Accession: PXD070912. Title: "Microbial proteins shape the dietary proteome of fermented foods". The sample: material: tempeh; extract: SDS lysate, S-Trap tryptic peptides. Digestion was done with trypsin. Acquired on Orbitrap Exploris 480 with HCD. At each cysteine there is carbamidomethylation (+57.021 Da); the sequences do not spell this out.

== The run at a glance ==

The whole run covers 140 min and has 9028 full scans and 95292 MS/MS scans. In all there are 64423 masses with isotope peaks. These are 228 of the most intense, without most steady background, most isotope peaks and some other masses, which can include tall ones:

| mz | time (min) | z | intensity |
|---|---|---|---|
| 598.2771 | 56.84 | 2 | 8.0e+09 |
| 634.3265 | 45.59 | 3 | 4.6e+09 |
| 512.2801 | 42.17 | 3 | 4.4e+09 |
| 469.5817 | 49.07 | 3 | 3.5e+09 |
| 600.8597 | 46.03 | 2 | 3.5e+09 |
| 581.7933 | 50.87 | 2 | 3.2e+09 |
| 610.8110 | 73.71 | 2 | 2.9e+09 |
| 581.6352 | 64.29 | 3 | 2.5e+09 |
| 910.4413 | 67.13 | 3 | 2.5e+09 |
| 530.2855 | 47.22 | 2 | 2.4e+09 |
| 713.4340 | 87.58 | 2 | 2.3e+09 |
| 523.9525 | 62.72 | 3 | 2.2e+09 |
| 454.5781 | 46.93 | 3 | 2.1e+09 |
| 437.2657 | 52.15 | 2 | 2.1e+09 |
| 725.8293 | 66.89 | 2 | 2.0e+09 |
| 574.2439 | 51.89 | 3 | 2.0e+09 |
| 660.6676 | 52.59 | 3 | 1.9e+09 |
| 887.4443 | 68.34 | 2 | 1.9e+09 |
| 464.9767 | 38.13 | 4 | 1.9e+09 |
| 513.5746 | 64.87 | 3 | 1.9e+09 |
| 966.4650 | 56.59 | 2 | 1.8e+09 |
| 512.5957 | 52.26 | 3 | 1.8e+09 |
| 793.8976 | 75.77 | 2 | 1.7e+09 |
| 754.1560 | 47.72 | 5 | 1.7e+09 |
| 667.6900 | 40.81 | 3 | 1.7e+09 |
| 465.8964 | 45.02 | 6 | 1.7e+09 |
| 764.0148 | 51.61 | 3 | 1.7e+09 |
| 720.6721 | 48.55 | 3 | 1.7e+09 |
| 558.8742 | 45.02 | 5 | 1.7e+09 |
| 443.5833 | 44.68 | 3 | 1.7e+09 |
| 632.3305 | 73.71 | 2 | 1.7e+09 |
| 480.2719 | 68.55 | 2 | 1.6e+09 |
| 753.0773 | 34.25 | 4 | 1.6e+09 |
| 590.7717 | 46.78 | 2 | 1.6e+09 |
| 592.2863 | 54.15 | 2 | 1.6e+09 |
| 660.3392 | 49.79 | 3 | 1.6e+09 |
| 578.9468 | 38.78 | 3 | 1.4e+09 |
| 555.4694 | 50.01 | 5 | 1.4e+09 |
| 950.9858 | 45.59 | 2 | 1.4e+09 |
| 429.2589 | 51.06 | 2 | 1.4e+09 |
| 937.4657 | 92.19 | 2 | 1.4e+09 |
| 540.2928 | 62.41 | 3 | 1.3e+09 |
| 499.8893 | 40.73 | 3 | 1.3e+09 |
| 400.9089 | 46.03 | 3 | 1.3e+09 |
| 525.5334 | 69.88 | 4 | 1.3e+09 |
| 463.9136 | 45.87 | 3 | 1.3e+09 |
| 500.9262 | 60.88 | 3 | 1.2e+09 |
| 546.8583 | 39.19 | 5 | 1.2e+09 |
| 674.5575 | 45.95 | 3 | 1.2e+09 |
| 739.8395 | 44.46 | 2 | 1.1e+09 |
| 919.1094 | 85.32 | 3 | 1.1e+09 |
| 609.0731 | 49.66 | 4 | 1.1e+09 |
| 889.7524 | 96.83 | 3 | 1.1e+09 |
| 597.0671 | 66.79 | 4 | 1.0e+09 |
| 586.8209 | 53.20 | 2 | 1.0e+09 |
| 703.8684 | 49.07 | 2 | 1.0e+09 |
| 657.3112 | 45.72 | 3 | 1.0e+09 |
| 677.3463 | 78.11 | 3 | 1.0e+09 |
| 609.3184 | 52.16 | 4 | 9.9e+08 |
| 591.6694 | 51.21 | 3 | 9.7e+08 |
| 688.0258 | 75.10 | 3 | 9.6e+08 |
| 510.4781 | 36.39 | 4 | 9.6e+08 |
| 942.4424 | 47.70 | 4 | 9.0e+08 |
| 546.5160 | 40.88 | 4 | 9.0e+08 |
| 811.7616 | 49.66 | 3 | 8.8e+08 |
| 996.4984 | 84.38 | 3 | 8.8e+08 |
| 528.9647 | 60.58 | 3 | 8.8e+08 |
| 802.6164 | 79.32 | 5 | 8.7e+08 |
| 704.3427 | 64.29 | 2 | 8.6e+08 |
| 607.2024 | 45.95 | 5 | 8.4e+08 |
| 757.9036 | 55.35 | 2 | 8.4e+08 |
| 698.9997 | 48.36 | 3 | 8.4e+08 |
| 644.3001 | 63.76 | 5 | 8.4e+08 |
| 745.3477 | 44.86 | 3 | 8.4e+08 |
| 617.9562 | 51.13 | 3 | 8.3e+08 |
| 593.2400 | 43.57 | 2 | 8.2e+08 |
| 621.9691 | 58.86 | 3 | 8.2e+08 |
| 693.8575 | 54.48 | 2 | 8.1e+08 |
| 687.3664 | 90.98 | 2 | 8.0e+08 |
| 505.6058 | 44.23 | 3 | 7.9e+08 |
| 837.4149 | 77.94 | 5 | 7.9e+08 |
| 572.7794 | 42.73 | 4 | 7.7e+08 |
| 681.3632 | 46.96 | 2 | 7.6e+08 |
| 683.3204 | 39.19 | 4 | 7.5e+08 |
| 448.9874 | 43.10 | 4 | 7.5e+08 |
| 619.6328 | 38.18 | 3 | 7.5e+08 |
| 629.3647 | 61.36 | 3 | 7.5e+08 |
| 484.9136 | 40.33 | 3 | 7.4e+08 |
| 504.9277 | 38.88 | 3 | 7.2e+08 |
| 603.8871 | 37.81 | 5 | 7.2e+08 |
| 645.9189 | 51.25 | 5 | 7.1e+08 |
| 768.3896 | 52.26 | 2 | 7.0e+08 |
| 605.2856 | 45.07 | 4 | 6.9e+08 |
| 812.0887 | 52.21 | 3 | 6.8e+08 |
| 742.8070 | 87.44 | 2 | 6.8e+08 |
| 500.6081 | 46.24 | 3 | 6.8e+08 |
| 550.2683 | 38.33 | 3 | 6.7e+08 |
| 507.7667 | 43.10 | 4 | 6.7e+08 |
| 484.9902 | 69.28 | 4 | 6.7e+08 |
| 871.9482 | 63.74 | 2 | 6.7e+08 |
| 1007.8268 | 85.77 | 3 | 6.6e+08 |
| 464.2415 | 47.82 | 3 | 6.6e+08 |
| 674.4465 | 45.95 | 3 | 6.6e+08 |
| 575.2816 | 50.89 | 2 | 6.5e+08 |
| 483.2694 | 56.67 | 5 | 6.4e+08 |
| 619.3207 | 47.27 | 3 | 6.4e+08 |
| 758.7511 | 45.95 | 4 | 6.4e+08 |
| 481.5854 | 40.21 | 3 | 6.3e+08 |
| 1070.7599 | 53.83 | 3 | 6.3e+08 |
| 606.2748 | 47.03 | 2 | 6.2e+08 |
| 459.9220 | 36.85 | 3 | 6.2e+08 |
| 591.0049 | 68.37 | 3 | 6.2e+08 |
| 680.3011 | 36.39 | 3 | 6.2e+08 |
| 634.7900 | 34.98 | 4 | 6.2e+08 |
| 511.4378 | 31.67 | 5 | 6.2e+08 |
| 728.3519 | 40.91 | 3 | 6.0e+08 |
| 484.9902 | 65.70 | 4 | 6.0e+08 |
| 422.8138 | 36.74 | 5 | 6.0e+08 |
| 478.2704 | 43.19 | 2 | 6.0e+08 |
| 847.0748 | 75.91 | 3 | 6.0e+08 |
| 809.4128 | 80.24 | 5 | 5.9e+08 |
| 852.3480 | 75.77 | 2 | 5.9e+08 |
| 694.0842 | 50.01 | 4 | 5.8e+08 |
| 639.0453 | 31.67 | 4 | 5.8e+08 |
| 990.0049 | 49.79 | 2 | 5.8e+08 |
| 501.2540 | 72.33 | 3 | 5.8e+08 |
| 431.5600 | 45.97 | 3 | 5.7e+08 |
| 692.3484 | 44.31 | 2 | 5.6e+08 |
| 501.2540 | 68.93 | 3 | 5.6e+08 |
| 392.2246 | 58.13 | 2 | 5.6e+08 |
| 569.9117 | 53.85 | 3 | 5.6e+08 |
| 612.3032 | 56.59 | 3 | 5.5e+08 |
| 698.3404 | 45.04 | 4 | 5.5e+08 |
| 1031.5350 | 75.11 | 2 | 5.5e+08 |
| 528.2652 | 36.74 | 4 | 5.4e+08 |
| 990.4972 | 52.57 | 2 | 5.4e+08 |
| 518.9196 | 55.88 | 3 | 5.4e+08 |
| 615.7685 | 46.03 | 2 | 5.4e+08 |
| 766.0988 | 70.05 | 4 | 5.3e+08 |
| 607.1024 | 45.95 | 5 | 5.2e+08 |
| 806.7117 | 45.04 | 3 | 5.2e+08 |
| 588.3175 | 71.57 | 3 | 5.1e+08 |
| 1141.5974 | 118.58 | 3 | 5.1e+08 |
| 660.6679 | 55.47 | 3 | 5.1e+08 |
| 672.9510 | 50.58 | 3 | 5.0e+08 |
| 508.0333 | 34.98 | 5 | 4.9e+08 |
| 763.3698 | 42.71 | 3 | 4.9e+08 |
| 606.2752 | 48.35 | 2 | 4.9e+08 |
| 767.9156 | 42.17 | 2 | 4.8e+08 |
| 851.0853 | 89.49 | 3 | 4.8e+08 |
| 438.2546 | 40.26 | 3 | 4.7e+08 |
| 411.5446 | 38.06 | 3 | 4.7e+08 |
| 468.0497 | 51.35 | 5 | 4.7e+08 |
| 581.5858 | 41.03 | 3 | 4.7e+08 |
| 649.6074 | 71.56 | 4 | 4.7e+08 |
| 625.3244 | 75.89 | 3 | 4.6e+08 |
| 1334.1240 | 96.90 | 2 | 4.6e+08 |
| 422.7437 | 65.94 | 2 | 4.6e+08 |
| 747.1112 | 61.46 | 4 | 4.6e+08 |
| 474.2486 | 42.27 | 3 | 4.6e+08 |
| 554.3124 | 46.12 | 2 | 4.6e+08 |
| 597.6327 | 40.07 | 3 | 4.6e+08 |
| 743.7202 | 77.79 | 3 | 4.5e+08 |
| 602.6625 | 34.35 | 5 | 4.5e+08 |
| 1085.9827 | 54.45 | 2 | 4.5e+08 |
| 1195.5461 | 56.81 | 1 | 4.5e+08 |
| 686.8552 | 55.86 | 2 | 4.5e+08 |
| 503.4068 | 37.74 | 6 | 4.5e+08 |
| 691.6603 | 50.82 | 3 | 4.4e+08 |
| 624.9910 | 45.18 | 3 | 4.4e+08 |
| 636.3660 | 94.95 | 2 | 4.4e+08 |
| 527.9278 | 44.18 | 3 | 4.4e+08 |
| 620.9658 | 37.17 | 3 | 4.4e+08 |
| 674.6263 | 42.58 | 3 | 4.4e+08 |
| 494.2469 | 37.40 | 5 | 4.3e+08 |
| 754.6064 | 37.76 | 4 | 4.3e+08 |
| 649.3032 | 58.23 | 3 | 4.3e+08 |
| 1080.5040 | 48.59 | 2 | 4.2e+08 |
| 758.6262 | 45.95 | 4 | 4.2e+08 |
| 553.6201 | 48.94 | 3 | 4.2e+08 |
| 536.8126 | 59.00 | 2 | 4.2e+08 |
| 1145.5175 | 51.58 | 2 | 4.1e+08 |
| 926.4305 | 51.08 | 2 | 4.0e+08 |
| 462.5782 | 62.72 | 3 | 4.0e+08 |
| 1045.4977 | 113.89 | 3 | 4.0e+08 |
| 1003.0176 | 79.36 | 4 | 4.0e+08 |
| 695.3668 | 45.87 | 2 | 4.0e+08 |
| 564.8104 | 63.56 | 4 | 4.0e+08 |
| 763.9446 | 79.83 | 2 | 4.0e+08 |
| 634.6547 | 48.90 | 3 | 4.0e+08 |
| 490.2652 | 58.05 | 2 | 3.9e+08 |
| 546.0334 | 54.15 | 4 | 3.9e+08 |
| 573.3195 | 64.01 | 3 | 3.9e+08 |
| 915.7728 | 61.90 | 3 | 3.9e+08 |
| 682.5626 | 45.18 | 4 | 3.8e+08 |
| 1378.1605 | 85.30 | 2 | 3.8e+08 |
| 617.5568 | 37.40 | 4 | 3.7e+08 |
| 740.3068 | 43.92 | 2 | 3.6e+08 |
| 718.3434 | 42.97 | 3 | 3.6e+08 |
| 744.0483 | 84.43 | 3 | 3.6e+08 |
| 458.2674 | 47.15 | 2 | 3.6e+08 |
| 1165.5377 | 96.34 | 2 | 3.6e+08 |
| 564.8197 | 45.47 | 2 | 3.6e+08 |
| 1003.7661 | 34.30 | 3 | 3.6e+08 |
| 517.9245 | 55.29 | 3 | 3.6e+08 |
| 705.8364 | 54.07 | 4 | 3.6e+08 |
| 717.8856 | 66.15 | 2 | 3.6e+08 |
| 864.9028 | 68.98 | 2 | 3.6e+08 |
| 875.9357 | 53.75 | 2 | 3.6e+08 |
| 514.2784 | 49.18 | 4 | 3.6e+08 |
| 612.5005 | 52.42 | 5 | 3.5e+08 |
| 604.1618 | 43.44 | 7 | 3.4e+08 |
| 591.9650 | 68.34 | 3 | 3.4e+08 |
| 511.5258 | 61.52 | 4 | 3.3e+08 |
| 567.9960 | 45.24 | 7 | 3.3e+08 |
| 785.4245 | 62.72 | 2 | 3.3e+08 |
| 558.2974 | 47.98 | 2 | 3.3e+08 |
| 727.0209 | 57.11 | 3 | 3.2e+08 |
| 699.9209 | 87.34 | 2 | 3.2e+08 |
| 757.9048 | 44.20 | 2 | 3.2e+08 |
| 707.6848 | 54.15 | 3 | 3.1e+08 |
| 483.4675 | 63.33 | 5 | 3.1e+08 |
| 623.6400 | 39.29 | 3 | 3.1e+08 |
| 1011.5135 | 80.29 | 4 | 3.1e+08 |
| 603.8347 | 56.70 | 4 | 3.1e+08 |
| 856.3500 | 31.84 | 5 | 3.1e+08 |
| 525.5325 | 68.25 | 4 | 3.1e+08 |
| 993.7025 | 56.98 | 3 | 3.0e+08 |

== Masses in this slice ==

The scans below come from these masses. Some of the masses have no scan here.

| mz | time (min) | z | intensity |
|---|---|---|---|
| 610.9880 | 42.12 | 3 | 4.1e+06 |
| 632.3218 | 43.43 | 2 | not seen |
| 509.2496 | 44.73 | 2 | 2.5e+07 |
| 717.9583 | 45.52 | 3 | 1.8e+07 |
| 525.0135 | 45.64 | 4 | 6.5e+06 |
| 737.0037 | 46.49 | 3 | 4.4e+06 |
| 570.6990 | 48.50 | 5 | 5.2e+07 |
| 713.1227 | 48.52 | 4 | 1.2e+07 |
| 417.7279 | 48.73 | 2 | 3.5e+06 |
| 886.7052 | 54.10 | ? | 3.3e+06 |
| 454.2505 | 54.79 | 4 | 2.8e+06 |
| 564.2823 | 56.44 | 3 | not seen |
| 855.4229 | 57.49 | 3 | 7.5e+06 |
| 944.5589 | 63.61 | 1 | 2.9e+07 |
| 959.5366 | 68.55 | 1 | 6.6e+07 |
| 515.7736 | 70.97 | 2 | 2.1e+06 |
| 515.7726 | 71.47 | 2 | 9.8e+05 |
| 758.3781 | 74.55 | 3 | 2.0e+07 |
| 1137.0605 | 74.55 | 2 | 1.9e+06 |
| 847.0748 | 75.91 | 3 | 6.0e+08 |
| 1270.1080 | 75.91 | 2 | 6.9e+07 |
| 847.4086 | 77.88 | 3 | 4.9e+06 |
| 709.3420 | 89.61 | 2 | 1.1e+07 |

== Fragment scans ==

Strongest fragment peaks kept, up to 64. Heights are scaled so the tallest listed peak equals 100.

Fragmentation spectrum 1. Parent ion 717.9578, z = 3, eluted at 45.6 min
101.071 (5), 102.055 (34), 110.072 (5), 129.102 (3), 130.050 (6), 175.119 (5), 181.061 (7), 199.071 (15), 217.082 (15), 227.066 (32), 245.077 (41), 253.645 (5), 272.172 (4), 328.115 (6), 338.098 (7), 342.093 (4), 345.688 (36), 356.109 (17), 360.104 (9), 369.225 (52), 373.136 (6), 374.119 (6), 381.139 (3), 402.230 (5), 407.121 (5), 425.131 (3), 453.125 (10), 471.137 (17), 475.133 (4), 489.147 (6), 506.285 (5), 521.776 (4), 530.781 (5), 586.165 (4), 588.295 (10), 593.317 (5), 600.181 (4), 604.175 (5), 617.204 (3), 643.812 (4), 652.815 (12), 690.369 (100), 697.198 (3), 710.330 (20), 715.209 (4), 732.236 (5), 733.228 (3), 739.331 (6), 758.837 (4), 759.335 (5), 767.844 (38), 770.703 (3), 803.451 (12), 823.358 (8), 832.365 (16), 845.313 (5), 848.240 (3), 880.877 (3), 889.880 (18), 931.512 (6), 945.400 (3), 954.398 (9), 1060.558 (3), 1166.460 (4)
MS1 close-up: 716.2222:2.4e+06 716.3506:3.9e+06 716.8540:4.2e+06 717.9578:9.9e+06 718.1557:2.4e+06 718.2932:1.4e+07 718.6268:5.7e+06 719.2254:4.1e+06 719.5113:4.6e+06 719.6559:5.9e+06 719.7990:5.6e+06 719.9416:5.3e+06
Assigned peaks: 175.12 is y_1 | 272.17 is y_2 | 369.23 is y_3 | 506.29 is y_4 | 253.65 is y_4^2 | 593.32 is y_5 | 690.37 is y_6 | 345.69 is y_6^2 | 803.45 is y_7 | 402.23 is y_7^2 | 931.51 is y_8 | 1060.56 is y_9 | 530.78 is y_9^2 | 588.30 is y_10^2 | 652.82 is y_11^2 | 710.33 is y_12^2 | 767.84 is y_13^2 | 832.37 is y_14^2 | 889.88 is y_15^2 | 954.40 is y_16^2 | 245.08 is b_2 | 374.12 is b_3 | 489.15 is b_4 | 848.24 is b_7 | 521.78 is y_9-H2O^2 | 643.81 is y_11-H2O^2 | 758.84 is y_13-H2O^2 | 759.34 is y_13-NH3^2 | 823.36 is y_14-H2O^2 | 880.88 is y_15-H2O^2 | 945.40 is y_16-H2O^2 | 227.07 is b_2-H2O | 356.11 is b_3-H2O | 471.14 is b_4-H2O | 600.18 is b_5-H2O | 715.21 is b_6-H2O | 102.06 is a_1 | 217.08 is a_2 | 342.09 is int DED-H2O | 360.10 is int DED | 373.14 is int DEQ | 475.13 is int DEDD | 101.07 is immonium Q | 110.07 is immonium H
Proposed sequence: EDEDEDDEDEQIPSHPPR
ID confidence: almost certain, 99%

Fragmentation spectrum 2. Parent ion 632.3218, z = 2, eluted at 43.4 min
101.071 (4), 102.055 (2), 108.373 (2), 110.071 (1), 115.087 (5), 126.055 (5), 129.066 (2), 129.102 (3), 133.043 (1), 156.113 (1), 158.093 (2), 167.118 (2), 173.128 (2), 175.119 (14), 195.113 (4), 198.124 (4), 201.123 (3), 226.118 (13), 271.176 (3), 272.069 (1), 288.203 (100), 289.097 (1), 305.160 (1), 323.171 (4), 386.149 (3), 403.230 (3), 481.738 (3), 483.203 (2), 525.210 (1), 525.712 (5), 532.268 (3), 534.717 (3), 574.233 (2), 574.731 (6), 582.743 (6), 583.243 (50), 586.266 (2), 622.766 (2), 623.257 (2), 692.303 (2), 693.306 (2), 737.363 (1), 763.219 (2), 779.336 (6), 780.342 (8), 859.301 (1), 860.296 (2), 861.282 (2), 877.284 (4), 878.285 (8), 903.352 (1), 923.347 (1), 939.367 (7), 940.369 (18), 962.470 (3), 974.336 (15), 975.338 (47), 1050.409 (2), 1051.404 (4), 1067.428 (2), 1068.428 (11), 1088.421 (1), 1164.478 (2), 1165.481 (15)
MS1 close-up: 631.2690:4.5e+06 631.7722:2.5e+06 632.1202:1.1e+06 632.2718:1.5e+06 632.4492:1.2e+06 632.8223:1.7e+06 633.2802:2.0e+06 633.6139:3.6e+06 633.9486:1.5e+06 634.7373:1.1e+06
Assigned peaks: 175.12 is y_1 | 737.36 is y_6 | 962.47 is y_8 | 481.74 is y_8^2 | 532.27 is y_9^2 | 201.12 is b_2 | 158.09 is y_1-NH3 | 173.13 is a_2 | 101.07 is immonium Q | 102.06 is immonium E
Proposed sequence: TVTPQGEYNVR
ID confidence: less likely, 35%

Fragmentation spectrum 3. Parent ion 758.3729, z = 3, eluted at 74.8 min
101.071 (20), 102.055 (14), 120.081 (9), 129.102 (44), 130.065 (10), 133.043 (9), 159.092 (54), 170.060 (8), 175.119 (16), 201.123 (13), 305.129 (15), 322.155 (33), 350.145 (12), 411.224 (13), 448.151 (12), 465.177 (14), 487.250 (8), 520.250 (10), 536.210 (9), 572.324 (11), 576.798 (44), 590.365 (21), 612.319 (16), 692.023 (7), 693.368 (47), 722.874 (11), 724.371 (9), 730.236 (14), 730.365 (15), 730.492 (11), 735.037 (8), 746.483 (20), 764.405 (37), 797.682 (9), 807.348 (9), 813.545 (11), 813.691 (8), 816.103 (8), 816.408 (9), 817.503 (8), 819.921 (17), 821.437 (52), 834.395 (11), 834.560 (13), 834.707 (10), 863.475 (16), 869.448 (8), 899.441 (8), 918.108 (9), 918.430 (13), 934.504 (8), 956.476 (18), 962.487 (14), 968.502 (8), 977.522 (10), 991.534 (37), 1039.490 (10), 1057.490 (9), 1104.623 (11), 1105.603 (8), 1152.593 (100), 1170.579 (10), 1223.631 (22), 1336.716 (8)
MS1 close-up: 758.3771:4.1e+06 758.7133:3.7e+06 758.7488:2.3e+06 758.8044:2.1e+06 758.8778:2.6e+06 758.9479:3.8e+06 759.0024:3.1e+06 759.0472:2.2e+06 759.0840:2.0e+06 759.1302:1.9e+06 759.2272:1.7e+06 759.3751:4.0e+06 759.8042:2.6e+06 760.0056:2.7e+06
Assigned peaks: 175.12 is y_1 | 821.44 is y_8 | 411.22 is y_8^2 | 968.50 is y_9 | 1152.59 is y_11 | 576.80 is y_11^2 | 1223.63 is y_12 | 612.32 is y_12^2 | 1336.72 is y_13 | 819.92 is y_16^2 | 869.45 is y_17^2 | 962.49 is y_19^2 | 350.15 is b_2 | 465.18 is b_3 | 536.21 is b_4 | 322.16 is a_2 | 101.07 is immonium Q | 120.08 is immonium F | 159.09 is immonium W
Proposed sequence: WYDAVSSQLAPSFPGHAQGVR
ID confidence: almost certain, 99%

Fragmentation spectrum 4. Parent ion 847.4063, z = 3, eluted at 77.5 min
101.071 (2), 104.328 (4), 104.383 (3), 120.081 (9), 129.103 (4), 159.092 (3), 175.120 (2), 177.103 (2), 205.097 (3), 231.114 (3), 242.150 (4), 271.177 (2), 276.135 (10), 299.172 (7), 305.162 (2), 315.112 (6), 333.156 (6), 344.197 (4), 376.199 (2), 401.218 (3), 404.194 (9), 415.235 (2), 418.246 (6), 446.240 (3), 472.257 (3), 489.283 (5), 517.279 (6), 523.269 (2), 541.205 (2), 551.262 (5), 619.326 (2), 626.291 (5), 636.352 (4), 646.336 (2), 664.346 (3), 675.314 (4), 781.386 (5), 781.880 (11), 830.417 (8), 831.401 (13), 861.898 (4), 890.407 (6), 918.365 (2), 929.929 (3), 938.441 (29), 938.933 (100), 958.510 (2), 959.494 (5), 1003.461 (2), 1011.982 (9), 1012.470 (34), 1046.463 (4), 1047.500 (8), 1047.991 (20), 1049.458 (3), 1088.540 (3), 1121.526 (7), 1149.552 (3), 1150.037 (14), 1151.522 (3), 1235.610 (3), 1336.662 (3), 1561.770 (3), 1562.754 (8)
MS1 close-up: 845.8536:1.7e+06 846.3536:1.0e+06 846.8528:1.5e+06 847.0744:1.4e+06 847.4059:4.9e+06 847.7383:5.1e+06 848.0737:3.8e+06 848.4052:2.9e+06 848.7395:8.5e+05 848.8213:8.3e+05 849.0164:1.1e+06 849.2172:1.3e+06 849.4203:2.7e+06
Assigned peaks: 175.12 is y_1 | 831.40 is y_7 | 959.49 is y_8 | 1088.54 is y_9 | 1235.61 is y_10 | 1336.66 is y_11 | 1562.75 is y_13 | 781.88 is y_13^2 | 861.90 is y_14^2 | 890.41 is y_15^2 | 938.93 is y_16^2 | 1012.47 is y_17^2 | 1047.99 is y_18^2 | 1121.53 is y_19^2 | 1150.04 is y_20^2 | 242.15 is b_3 | 299.17 is b_4 | 446.24 is b_5 | 517.28 is b_6 | 664.35 is b_7 | 929.93 is y_16-H2O^2 | 1003.46 is y_17-H2O^2 | 646.34 is b_7-H2O | 101.07 is a_2 | 271.18 is a_4 | 418.25 is a_5 | 489.28 is a_6 | 636.35 is a_7 | 177.10 is int GF-CO | 205.10 is int GF | 276.14 is int GFA | 315.11 is int PGC | 120.08 is immonium F
Proposed sequence: GAIGFAFPGCPETFEKPQ(+0.98)QQSSR
ID confidence: less likely, 35%
Not ruled out: GAIGFAFPGCPETFEKPQQ(+0.98)QSSR (less likely, 30%); GAIGFAFPGCPETFEKPQQQ(+0.98)SSR (less likely, 30%)
Positional isomers that this scan does not fully resolve.

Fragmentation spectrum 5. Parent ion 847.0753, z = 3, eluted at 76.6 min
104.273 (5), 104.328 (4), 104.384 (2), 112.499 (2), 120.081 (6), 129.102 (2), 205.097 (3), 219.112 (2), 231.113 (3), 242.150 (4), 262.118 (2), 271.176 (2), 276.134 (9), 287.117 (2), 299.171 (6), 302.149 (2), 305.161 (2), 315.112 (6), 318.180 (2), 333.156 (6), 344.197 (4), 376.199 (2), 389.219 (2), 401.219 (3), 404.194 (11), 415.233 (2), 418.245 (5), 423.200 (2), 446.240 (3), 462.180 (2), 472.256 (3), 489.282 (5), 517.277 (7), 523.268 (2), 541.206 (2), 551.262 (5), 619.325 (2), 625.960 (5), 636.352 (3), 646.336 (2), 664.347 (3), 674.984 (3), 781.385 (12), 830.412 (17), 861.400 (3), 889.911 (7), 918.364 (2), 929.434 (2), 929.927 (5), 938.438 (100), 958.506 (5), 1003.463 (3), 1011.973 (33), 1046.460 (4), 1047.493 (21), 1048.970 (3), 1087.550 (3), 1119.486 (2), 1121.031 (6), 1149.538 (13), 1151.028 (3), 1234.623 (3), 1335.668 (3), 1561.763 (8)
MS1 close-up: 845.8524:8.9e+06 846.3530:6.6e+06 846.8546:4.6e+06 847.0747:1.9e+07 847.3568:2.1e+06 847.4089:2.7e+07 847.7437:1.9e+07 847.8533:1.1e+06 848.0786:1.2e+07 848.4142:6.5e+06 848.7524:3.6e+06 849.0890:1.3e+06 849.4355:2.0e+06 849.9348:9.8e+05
Assigned peaks: 830.41 is y_7 | 958.51 is y_8 | 1087.55 is y_9 | 1234.62 is y_10 | 1335.67 is y_11 | 1561.76 is y_13 | 781.39 is y_13^2 | 861.40 is y_14^2 | 889.91 is y_15^2 | 938.44 is y_16^2 | 1011.97 is y_17^2 | 1047.49 is y_18^2 | 1121.03 is y_19^2 | 1149.54 is y_20^2 | 242.15 is b_3 | 299.17 is b_4 | 446.24 is b_5 | 517.28 is b_6 | 664.35 is b_7 | 929.43 is y_16-H2O^2 | 929.93 is y_16-NH3^2 | 1003.46 is y_17-NH3^2 | 646.34 is b_7-H2O | 271.18 is a_4 | 418.25 is a_5 | 489.28 is a_6 | 636.35 is a_7 | 205.10 is int GF | 219.11 is int FA | 276.13 is int GFA | 302.15 is int FPG | 315.11 is int PGC | 318.18 is int IGF | 389.22 is int AIGF | 423.20 is int GFAF | 462.18 is int FPGC | 541.21 is int PGCPE | 120.08 is immonium F
Proposed sequence: GAIGFAFPGCPETFEKPQQQSSR
ID confidence: almost certain, 99%

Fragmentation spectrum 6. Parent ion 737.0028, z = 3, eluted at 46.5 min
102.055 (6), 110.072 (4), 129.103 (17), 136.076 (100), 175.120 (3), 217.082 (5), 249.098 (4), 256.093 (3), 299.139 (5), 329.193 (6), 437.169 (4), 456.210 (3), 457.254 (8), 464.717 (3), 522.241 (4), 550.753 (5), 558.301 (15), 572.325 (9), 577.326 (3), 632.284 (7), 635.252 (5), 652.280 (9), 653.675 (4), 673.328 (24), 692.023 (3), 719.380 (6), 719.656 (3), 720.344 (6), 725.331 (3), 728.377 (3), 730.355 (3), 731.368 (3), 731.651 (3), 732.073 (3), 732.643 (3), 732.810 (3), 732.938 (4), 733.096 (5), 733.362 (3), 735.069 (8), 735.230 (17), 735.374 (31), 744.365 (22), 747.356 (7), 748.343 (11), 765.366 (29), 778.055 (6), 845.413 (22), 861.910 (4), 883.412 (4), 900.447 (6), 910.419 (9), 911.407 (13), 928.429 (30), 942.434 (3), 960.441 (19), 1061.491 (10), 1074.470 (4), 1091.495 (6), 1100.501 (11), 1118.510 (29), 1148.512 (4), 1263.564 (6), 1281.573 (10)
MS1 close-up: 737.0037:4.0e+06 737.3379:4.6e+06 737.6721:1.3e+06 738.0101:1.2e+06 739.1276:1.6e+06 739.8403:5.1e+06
Assigned peaks: 175.12 is y_1 | 329.19 is y_3 | 457.25 is y_5 | 558.30 is y_6 | 673.33 is y_7 | 744.37 is y_8 | 845.41 is y_9 | 960.44 is y_10 | 1061.49 is y_11 | 1118.51 is y_12 | 1281.57 is y_13 | 652.28 is b_7 | 765.37 is b_8 | 928.43 is b_9 | 464.72 is b_9^2 | 1091.50 is b_10 | 1148.51 is b_11 | 942.43 is y_10-H2O | 522.24 is y_11-H2O^2 | 1100.50 is y_12-H2O | 550.75 is y_12-H2O^2 | 1263.56 is y_13-H2O | 632.28 is y_13-H2O^2 | 249.10 is b_2-NH3 | 635.25 is b_7-NH3 | 747.36 is b_8-H2O | 748.34 is b_8-NH3 | 910.42 is b_9-H2O | 911.41 is b_9-NH3 | 456.21 is b_9-NH3^2 | 1074.47 is b_10-NH3 | 217.08 is int TD | 437.17 is int YGTD | 110.07 is immonium H | 136.08 is immonium Y
Proposed sequence: QHGNTGGLYYGTDTADTGAGPR
ID confidence: almost certain, 99%

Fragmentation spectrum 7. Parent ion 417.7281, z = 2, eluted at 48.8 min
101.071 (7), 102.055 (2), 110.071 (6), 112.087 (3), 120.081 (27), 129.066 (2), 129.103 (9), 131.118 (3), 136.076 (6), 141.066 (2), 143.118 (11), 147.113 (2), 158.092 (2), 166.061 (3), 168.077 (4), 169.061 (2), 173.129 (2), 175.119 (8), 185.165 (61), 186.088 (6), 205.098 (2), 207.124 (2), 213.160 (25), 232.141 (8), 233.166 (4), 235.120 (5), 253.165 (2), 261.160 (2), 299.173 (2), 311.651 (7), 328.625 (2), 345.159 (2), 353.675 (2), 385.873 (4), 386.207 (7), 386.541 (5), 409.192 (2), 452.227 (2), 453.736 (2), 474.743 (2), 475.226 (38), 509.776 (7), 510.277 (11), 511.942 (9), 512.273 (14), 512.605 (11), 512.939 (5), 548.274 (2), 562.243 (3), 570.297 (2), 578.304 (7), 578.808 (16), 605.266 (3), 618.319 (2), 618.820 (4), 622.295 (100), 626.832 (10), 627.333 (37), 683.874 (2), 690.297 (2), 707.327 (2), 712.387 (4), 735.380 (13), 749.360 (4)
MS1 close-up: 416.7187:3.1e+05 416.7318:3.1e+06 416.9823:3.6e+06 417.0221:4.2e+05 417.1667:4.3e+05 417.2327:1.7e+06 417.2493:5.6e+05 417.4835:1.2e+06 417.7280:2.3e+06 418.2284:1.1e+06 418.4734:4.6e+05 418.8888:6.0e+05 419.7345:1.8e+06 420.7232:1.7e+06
Assigned peaks: 175.12 is y_1 | 232.14 is y_2 | 475.23 is y_5 | 622.30 is y_6 | 311.65 is y_6^2 | 735.38 is y_7 | 213.16 is b_2 | 158.09 is y_1-NH3 | 605.27 is y_6-NH3 | 185.17 is a_2 | 205.10 is int FG | 233.17 is int LF-CO | 261.16 is int LF | 102.06 is immonium E | 112.09 is immonium R-NH3 | 120.08 is immonium F
Proposed sequence: VLFGGEGR
ID confidence: almost certain, 98%

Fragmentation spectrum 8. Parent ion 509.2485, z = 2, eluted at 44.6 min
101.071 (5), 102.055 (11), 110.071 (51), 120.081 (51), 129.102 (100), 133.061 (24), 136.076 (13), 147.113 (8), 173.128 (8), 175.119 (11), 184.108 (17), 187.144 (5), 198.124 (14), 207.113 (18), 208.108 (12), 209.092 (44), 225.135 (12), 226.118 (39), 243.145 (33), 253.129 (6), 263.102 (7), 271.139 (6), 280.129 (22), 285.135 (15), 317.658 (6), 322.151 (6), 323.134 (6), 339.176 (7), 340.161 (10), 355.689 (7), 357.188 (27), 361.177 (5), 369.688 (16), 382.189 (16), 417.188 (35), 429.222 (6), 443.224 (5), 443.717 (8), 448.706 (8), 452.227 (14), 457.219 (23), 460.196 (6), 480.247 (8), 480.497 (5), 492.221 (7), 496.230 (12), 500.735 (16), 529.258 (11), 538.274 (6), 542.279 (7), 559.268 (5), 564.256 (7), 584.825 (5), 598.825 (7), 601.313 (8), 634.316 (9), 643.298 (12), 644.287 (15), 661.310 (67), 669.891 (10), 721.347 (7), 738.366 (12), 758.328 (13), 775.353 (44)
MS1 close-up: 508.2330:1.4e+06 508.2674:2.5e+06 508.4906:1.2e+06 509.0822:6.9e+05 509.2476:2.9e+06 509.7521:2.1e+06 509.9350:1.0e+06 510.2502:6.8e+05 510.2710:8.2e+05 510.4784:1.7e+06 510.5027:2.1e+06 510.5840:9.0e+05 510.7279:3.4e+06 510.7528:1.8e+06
Assigned peaks: 133.06 is y_1 | 280.13 is y_2 | 417.19 is y_3 | 564.26 is y_4 | 661.31 is y_5 | 775.35 is y_6 | 452.23 is y_7^2 | 243.15 is b_2 | 357.19 is b_3 | 601.31 is b_5 | 738.37 is b_6 | 369.69 is b_6^2 | 443.22 is b_7^2 | 263.10 is y_2-NH3 | 644.29 is y_5-NH3 | 758.33 is y_6-NH3 | 443.72 is y_7-NH3^2 | 225.14 is b_2-H2O | 226.12 is b_2-NH3 | 339.18 is b_3-H2O | 340.16 is b_3-NH3 | 721.35 is b_6-NH3 | 361.18 is b_6-NH3^2 | 500.74 is precursor-NH3^2 | 285.14 is int FH | 382.19 is int PFH | 496.23 is int NPFH | 529.26 is int PFHF | 110.07 is immonium H | 120.08 is immonium F
Proposed sequence: NKNPFHFN
ID confidence: almost certain, 99%

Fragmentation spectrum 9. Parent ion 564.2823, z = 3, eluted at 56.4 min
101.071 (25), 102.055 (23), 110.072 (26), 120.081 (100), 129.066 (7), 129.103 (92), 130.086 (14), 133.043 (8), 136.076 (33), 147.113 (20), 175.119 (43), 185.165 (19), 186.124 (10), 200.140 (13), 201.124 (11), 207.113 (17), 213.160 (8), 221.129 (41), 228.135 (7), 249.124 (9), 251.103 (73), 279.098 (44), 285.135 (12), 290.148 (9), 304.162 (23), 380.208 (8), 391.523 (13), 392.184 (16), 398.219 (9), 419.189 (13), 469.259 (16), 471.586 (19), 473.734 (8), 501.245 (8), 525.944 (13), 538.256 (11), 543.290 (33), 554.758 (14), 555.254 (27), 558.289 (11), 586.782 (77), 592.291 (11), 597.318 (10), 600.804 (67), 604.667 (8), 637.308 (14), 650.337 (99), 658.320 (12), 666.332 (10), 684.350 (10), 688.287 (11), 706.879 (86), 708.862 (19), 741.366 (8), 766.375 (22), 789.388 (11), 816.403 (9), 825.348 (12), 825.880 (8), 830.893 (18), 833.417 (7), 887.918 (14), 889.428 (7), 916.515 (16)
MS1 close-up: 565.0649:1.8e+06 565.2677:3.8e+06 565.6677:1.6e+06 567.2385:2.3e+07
Assigned peaks: 175.12 is y_1 | 290.15 is y_2 | 419.19 is y_3 | 688.29 is y_6 | 543.29 is y_9^2 | 600.80 is y_10^2 | 650.34 is y_11^2 | 706.88 is y_12^2 | 471.59 is y_12^3 | 525.94 is y_13^3 | 279.10 is b_2 | 392.18 is b_3 | 592.29 is y_10-NH3^2 | 251.10 is a_2 | 102.06 is immonium E | 136.08 is immonium Y
Proposed sequence: DYLVDKLRPGDEDR
ID confidence: highly likely, 90%

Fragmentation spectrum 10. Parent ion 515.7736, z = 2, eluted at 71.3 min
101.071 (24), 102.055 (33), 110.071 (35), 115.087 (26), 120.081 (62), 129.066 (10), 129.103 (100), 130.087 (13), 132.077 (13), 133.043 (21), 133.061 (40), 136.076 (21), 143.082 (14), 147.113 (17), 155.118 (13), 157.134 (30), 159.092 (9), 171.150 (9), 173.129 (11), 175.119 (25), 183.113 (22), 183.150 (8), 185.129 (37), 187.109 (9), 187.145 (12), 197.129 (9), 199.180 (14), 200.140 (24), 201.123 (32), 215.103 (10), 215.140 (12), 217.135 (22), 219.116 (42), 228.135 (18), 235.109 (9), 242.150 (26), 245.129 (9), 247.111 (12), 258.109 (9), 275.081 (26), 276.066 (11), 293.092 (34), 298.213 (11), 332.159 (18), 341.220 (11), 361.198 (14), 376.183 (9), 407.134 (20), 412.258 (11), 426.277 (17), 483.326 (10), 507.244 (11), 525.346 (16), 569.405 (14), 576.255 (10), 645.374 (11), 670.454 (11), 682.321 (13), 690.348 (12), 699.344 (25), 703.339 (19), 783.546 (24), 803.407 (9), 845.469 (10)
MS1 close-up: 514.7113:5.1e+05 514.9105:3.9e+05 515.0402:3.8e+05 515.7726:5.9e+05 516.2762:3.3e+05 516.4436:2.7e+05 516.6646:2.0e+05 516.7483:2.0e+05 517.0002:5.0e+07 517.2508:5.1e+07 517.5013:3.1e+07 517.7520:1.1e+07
Assigned peaks: 133.06 is y_1 | 293.09 is y_2 | 407.13 is y_3 | 185.13 is b_2 | 298.21 is b_3 | 275.08 is y_2-H2O | 276.07 is y_2-NH3 | 157.13 is a_2 | 101.07 is immonium Q | 133.04 is immonium C(cam)
Proposed sequence: ALIQVVNCN
ID confidence: almost certain, 99%

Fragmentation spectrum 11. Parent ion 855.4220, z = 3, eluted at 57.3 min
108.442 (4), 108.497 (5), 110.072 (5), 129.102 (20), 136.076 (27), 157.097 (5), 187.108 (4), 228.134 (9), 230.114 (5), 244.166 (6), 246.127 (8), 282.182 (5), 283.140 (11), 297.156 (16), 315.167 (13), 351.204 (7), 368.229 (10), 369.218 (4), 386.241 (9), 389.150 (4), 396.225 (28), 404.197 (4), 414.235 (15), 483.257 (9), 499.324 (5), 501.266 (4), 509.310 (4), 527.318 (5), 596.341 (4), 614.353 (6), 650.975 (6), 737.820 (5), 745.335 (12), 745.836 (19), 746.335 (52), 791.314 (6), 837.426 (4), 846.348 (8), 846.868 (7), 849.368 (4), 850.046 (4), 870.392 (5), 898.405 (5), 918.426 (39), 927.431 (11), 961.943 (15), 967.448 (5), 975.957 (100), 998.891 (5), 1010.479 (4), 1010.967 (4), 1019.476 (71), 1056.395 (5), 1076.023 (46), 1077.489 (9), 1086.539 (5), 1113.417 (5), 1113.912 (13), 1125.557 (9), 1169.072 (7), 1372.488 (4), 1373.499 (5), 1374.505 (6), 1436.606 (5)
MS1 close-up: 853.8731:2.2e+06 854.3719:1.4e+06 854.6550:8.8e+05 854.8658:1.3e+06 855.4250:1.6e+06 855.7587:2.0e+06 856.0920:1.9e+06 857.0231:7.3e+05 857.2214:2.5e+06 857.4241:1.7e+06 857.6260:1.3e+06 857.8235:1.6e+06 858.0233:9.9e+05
Assigned peaks: 244.17 is y_2 | 187.11 is y_3^2 | 927.43 is y_15^2 | 975.96 is y_16^2 | 1019.48 is y_17^2 | 1076.02 is y_18^2 | 1125.56 is y_19^2 | 1169.07 is y_20^2 | 228.13 is b_3 | 315.17 is b_4 | 414.24 is b_5 | 527.32 is b_6 | 614.35 is b_7 | 870.39 is y_14-NH3^2 | 918.43 is y_15-H2O^2 | 967.45 is y_16-NH3^2 | 1010.97 is y_17-NH3^2 | 297.16 is b_4-H2O | 396.23 is b_5-H2O | 509.31 is b_6-H2O | 596.34 is b_7-H2O | 386.24 is a_5 | 499.32 is a_6
Proposed sequence: GGLSVISPPTEEQQQRPEEEEKP
ID confidence: highly likely, 90%

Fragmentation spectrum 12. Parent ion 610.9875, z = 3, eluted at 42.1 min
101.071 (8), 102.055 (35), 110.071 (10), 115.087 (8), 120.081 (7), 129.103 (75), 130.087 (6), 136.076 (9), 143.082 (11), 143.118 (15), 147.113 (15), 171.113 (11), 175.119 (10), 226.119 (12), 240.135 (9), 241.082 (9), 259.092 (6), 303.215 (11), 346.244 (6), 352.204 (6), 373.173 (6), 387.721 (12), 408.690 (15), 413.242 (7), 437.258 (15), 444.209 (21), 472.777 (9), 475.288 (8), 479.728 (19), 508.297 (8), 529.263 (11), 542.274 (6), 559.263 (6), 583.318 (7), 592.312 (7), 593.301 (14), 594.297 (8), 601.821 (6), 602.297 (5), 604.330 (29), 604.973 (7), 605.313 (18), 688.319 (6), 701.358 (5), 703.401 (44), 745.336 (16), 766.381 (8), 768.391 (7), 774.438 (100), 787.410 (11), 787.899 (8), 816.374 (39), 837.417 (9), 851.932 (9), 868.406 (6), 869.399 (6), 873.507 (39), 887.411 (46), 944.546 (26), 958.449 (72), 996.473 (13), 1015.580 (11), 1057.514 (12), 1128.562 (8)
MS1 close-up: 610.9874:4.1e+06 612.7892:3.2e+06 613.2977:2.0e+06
Assigned peaks: 147.11 is y_1 | 346.24 is y_3 | 475.29 is y_4 | 604.33 is y_5 | 703.40 is y_6 | 352.20 is y_6^2 | 774.44 is y_7 | 387.72 is y_7^2 | 873.51 is y_8 | 437.26 is y_8^2 | 944.55 is y_9 | 472.78 is y_9^2 | 1015.58 is y_10 | 508.30 is y_10^2 | 701.36 is y_14^2 | 787.41 is y_16^2 | 851.93 is y_17^2 | 688.32 is b_6 | 745.34 is b_7 | 373.17 is b_7^2 | 816.37 is b_8 | 408.69 is b_8^2 | 887.41 is b_9 | 444.21 is b_9^2 | 958.45 is b_10 | 479.73 is b_10^2 | 1057.51 is b_11 | 529.26 is b_11^2 | 1128.56 is b_12 | 129.10 is y_1-H2O | 130.09 is y_1-NH3 | 240.14 is b_2-H2O | 869.40 is b_9-H2O | 605.31 is precursor-NH3^3 | 115.09 is int AA-CO | 143.08 is int AA | 143.12 is int AV-CO | 171.11 is int AV | 241.08 is int EE-H2O | 259.09 is int EE | 102.06 is immonium E
Proposed sequence: KETAEEGAAAVAVEEAKK
ID confidence: almost certain, 99%

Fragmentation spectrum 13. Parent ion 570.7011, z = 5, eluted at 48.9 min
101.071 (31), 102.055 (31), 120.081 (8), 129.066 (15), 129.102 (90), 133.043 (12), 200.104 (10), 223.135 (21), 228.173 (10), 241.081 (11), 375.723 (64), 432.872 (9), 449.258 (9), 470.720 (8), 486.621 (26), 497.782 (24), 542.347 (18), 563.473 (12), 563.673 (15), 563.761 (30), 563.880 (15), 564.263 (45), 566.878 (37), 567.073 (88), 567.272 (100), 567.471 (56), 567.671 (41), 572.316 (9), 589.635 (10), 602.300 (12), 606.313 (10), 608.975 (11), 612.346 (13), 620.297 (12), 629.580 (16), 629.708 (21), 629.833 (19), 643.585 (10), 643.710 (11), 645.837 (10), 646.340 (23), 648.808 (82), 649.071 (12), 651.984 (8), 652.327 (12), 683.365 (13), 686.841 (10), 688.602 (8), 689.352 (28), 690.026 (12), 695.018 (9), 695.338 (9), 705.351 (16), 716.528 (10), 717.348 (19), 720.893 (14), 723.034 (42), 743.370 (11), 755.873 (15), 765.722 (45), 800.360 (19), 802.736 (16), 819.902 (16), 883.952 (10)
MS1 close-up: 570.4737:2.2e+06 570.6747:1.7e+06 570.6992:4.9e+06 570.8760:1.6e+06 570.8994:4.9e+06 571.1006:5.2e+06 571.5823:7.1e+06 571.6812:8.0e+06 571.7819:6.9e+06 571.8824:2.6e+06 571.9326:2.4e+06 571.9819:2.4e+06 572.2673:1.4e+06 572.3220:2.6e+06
Assigned peaks: 223.14 is y_3^2 | 470.72 is y_7^2 | 563.76 is y_9^2 | 620.30 is y_10^2 | 648.81 is y_11^2 | 432.87 is y_11^3 | 705.35 is y_12^2 | 755.87 is y_13^2 | 819.90 is y_14^2 | 883.95 is y_15^2 | 589.64 is y_15^3 | 646.34 is y_17^3 | 689.35 is y_18^3 | 723.03 is y_19^3 | 765.72 is y_21^3 | 228.17 is b_2 | 612.35 is b_7 | 720.89 is b_15^2 | 200.10 is int GAA | 101.07 is immonium Q | 102.06 is immonium E
Proposed sequence: VKGAAQGATEAVKQTLGLGEHDQDNRR
ID confidence: almost certain, 99%

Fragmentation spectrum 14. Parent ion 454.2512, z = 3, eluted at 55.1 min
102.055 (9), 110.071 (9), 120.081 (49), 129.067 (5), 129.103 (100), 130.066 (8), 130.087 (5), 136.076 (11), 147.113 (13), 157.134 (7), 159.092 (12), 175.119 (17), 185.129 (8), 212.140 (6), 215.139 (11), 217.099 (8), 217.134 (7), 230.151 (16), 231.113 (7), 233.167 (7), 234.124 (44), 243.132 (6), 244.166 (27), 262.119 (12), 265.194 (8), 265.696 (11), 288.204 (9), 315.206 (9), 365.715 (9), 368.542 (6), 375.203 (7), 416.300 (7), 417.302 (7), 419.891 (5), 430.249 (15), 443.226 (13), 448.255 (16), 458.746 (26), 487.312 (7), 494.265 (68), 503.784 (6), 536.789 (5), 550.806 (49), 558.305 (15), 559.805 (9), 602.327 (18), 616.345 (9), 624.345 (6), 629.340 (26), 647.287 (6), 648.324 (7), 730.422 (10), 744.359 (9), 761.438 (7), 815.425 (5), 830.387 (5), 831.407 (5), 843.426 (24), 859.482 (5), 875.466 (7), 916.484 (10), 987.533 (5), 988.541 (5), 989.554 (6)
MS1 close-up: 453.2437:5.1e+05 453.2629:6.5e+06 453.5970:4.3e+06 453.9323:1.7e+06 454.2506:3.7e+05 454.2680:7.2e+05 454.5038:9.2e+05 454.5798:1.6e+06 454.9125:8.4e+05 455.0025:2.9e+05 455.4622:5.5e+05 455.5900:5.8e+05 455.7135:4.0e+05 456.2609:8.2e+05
Assigned peaks: no ion series assigned
Proposed sequence: not identified

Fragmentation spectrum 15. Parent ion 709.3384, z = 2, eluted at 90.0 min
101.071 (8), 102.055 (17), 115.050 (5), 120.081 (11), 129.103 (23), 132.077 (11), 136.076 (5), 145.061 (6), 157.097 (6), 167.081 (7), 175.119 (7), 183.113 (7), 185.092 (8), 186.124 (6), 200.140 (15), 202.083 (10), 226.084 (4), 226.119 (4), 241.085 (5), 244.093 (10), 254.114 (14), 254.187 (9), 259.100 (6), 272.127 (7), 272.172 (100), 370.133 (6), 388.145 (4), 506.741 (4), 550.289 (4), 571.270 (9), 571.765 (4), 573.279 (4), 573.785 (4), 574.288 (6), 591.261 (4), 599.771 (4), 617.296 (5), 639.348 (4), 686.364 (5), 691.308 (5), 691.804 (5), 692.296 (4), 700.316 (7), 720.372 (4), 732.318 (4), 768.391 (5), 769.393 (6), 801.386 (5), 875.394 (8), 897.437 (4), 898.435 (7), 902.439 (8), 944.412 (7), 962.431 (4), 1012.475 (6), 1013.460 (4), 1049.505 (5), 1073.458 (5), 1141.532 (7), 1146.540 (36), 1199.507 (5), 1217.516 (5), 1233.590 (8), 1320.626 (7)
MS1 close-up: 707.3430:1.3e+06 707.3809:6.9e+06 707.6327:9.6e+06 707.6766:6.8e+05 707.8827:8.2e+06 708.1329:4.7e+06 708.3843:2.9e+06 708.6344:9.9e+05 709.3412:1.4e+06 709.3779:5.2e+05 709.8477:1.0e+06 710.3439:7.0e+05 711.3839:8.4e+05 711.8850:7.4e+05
Assigned peaks: 175.12 is y_1 | 272.17 is y_2 | 573.28 is y_4 | 686.36 is y_5 | 801.39 is y_6 | 902.44 is y_7 | 1049.51 is y_8 | 573.79 is y_9^2 | 1233.59 is y_10 | 1320.63 is y_11 | 185.09 is b_2 | 272.13 is b_3 | 617.30 is b_6 | 732.32 is b_7 | 167.08 is b_2-H2O | 254.11 is b_3-H2O | 157.10 is a_2 | 574.29 is int PFTDL | 120.08 is immonium F
Proposed sequence: PSSPFTDLWDPR
ID confidence: almost certain, 99%

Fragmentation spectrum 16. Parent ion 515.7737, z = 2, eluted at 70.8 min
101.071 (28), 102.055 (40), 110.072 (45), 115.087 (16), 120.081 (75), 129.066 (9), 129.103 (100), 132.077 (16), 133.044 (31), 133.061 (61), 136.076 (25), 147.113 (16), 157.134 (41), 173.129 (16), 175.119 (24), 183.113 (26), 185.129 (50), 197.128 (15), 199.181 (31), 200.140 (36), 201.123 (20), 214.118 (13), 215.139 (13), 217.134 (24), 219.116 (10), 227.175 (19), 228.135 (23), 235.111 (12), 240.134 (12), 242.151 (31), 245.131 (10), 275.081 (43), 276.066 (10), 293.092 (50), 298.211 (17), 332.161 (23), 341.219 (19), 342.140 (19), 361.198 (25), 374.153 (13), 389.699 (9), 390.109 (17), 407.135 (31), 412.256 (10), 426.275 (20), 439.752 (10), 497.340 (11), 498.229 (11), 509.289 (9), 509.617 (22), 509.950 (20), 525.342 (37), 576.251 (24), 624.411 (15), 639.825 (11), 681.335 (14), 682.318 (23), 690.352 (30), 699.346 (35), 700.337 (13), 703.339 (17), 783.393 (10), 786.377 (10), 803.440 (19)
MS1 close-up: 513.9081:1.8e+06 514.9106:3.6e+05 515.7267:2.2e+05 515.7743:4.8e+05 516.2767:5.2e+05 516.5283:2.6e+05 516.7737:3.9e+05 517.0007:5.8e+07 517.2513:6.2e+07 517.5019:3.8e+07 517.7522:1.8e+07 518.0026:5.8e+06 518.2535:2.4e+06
Same precursor as scan 10. Shared peaks include scan 10's b_2, b_3, y_1, y_2 and y_3.
Assigned peaks: 133.06 is y_1 | 293.09 is y_2 | 407.14 is y_3 | 185.13 is b_2 | 298.21 is b_3 | 426.28 is b_4 | 525.34 is b_5 | 624.41 is b_6 | 275.08 is y_2-H2O | 276.07 is y_2-NH3 | 390.11 is y_3-NH3 | 157.13 is a_2 | 341.22 is int IQV | 374.15 is int VNC | 101.07 is immonium Q | 133.04 is immonium C(cam)
Proposed sequence: ALIQVVNCN
ID confidence: almost certain, 99%

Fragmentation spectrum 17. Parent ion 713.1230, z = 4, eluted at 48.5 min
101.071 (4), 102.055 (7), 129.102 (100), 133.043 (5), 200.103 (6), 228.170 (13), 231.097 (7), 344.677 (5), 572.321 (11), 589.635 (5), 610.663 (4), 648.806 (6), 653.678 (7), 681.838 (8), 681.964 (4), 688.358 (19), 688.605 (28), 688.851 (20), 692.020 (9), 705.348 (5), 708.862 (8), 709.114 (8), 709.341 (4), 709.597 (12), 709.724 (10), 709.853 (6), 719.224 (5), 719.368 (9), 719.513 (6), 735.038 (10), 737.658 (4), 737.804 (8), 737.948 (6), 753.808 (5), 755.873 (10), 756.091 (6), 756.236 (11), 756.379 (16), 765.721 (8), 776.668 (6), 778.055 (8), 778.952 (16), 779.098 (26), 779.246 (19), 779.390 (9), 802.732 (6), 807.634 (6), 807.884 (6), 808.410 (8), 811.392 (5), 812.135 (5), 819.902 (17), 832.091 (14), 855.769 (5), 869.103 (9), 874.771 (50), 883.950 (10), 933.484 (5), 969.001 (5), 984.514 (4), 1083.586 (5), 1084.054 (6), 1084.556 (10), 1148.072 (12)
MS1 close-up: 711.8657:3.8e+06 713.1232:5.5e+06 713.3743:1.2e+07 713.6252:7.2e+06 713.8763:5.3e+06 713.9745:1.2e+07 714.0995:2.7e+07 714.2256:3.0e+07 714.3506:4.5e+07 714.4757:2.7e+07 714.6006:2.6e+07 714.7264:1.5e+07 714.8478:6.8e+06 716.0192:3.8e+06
Same neutral mass as scan 13, in a different charge state and at about the same time. Shared peaks include scan 13's b_2, y_11^2, y_12^2, y_13^2, y_14^2, y_15^2, y_15^3 and y_21^3.
Assigned peaks: 688.36 is y_5 | 344.68 is y_5^2 | 648.81 is y_11^2 | 705.35 is y_12^2 | 755.87 is y_13^2 | 819.90 is y_14^2 | 883.95 is y_15^2 | 589.64 is y_15^3 | 933.48 is y_16^2 | 969.00 is y_17^2 | 1084.05 is y_19^2 | 1148.07 is y_21^2 | 765.72 is y_21^3 | 808.41 is y_22^3 | 832.09 is y_23^3 | 855.77 is y_24^3 | 874.77 is y_25^3 | 228.17 is b_2 | 984.51 is b_11 | 1083.59 is b_12 | 811.39 is y_14-NH3^2 | 708.86 is precursor-NH3^4 | 200.10 is int GAA | 101.07 is immonium Q | 102.06 is immonium E | 709.11 is precursor-NH3^4 isotope | 756.38 is y_13^2 isotope | 1084.56 is y_19^2 isotope
Proposed sequence: VKGAAQGATEAVKQTLGLGEHDQDNRR
ID confidence: almost certain, 99%

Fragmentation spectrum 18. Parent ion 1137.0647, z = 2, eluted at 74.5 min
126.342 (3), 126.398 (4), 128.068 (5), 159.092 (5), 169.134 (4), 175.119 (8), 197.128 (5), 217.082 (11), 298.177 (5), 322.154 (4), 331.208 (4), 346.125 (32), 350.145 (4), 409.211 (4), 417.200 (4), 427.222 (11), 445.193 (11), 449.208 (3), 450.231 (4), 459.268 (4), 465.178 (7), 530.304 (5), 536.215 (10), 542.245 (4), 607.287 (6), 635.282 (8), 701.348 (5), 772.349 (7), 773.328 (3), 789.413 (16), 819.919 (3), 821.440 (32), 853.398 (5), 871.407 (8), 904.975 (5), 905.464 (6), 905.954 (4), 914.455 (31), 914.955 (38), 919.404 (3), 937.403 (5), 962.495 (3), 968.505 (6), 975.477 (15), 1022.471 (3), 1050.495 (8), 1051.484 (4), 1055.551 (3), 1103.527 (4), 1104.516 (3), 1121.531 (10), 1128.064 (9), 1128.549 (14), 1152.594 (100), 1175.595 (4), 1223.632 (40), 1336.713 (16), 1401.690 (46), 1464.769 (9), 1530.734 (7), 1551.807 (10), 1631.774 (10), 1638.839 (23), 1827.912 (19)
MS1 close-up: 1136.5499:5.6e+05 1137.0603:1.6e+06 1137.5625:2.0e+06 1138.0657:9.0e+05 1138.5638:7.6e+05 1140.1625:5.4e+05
Same neutral mass as scan 3, in a different charge state and at about the same time. The peaks in common include scan 3's y_1, y_8, y_9, y_11, y_12, y_13, y_16^2 and y_19^2.
Assigned peaks: 175.12 is y_1 | 331.21 is y_3 | 459.27 is y_4 | 530.30 is y_5 | 821.44 is y_8 | 968.51 is y_9 | 1055.55 is y_10 | 1152.59 is y_11 | 1223.63 is y_12 | 1336.71 is y_13 | 1464.77 is y_14 | 1551.81 is y_15 | 1638.84 is y_16 | 819.92 is y_16^2 | 904.98 is y_18^2 | 962.50 is y_19^2 | 465.18 is b_3 | 536.22 is b_4 | 635.28 is b_5 | 937.40 is b_8 | 1050.50 is b_9 | 1121.53 is b_10 | 919.40 is b_8-H2O | 1103.53 is b_10-H2O | 1104.52 is b_10-NH3 | 322.15 is a_2 | 607.29 is a_5 | 1128.06 is precursor-H2O^2 | 1128.55 is precursor-NH3^2 | 159.09 is immonium W
Proposed sequence: WYDAVSSQLAPSFPGHAQGVR
ID confidence: almost certain, 99%
Apparently also in the isolation window: SEEVPVTEPESIGEPLESTSR, 2+, precursor 1136.55. Ions: 217.08 is b_2 | 346.13 is b_3 | 445.19 is b_4 | 450.23 is y_4 | 542.25 is b_5 | 789.41 is y_7 | 871.41 is b_8 | 975.48 is y_9 | 1175.60 is y_11 | 1401.69 is y_13 | 1530.73 is y_14 | 1631.77 is y_15 | 1827.91 is y_17

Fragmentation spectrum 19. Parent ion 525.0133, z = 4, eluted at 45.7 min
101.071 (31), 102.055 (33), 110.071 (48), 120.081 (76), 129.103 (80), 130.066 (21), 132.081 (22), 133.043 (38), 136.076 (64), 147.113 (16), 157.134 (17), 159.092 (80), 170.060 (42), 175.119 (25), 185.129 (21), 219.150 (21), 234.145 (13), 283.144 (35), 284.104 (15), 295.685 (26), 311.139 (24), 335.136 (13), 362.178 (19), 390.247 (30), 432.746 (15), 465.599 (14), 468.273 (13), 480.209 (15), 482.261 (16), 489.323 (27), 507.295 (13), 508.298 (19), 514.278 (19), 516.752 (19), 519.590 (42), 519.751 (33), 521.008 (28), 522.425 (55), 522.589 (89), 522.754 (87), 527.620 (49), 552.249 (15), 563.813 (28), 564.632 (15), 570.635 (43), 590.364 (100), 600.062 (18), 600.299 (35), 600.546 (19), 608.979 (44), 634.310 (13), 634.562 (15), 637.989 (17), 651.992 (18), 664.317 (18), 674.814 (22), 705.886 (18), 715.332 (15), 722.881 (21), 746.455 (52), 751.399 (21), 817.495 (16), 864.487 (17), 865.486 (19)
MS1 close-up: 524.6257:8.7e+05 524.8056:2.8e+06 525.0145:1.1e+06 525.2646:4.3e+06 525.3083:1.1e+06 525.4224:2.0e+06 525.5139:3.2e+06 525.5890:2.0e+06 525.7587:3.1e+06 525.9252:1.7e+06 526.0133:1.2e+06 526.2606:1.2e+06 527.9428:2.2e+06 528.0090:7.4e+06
Assigned peaks: 175.12 is y_1 | 390.25 is y_3 | 489.32 is y_4 | 590.36 is y_5 | 295.69 is y_5^2 | 746.46 is y_7 | 817.50 is y_8 | 722.88 is y_13^2 | 482.26 is y_13^3 | 570.64 is y_15^3 | 284.10 is b_2-NH3 | 552.25 is b_9-NH3^2 | 101.07 is immonium Q | 102.06 is immonium E | 110.07 is immonium H | 133.04 is immonium C(cam) | 159.09 is immonium W
Proposed sequence: WNSQHPELQCAGVTVSKR
ID confidence: highly likely, 90%

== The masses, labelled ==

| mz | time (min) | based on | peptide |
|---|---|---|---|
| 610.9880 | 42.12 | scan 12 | KETAEEGAAAVAVEEAKK |
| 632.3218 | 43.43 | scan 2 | TVTPQGEYNVR (only a guess) |
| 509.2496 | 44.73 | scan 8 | NKNPFHFN |
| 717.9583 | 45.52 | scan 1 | EDEDEDDEDEQIPSHPPR |
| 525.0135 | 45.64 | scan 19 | WNSQHPELQCAGVTVSKR |
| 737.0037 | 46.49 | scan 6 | QHGNTGGLYYGTDTADTGAGPR |
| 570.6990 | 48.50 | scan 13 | VKGAAQGATEAVKQTLGLGEHDQDNRR |
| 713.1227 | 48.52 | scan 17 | VKGAAQGATEAVKQTLGLGEHDQDNRR |
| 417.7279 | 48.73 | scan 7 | VLFGGEGR |
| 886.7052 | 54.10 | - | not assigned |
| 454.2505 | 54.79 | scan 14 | not assigned |
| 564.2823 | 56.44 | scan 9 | DYLVDKLRPGDEDR |
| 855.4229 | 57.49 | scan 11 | GGLSVISPPTEEQQQRPEEEEKP |
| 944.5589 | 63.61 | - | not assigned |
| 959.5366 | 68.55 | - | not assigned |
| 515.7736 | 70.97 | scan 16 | ALIQVVNCN |
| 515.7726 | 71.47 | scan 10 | ALIQVVNCN |
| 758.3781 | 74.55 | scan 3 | WYDAVSSQLAPSFPGHAQGVR |
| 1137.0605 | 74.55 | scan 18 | WYDAVSSQLAPSFPGHAQGVR |
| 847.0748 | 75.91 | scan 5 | GAIGFAFPGCPETFEKPQQQSSR |
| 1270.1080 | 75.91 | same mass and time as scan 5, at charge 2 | GAIGFAFPGCPETFEKPQQQSSR |
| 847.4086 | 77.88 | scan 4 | GAIGFAFPGCPETFEKPQ(+0.98)QQSSR (site uncertain) |
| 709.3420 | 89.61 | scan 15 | PSSPFTDLWDPR |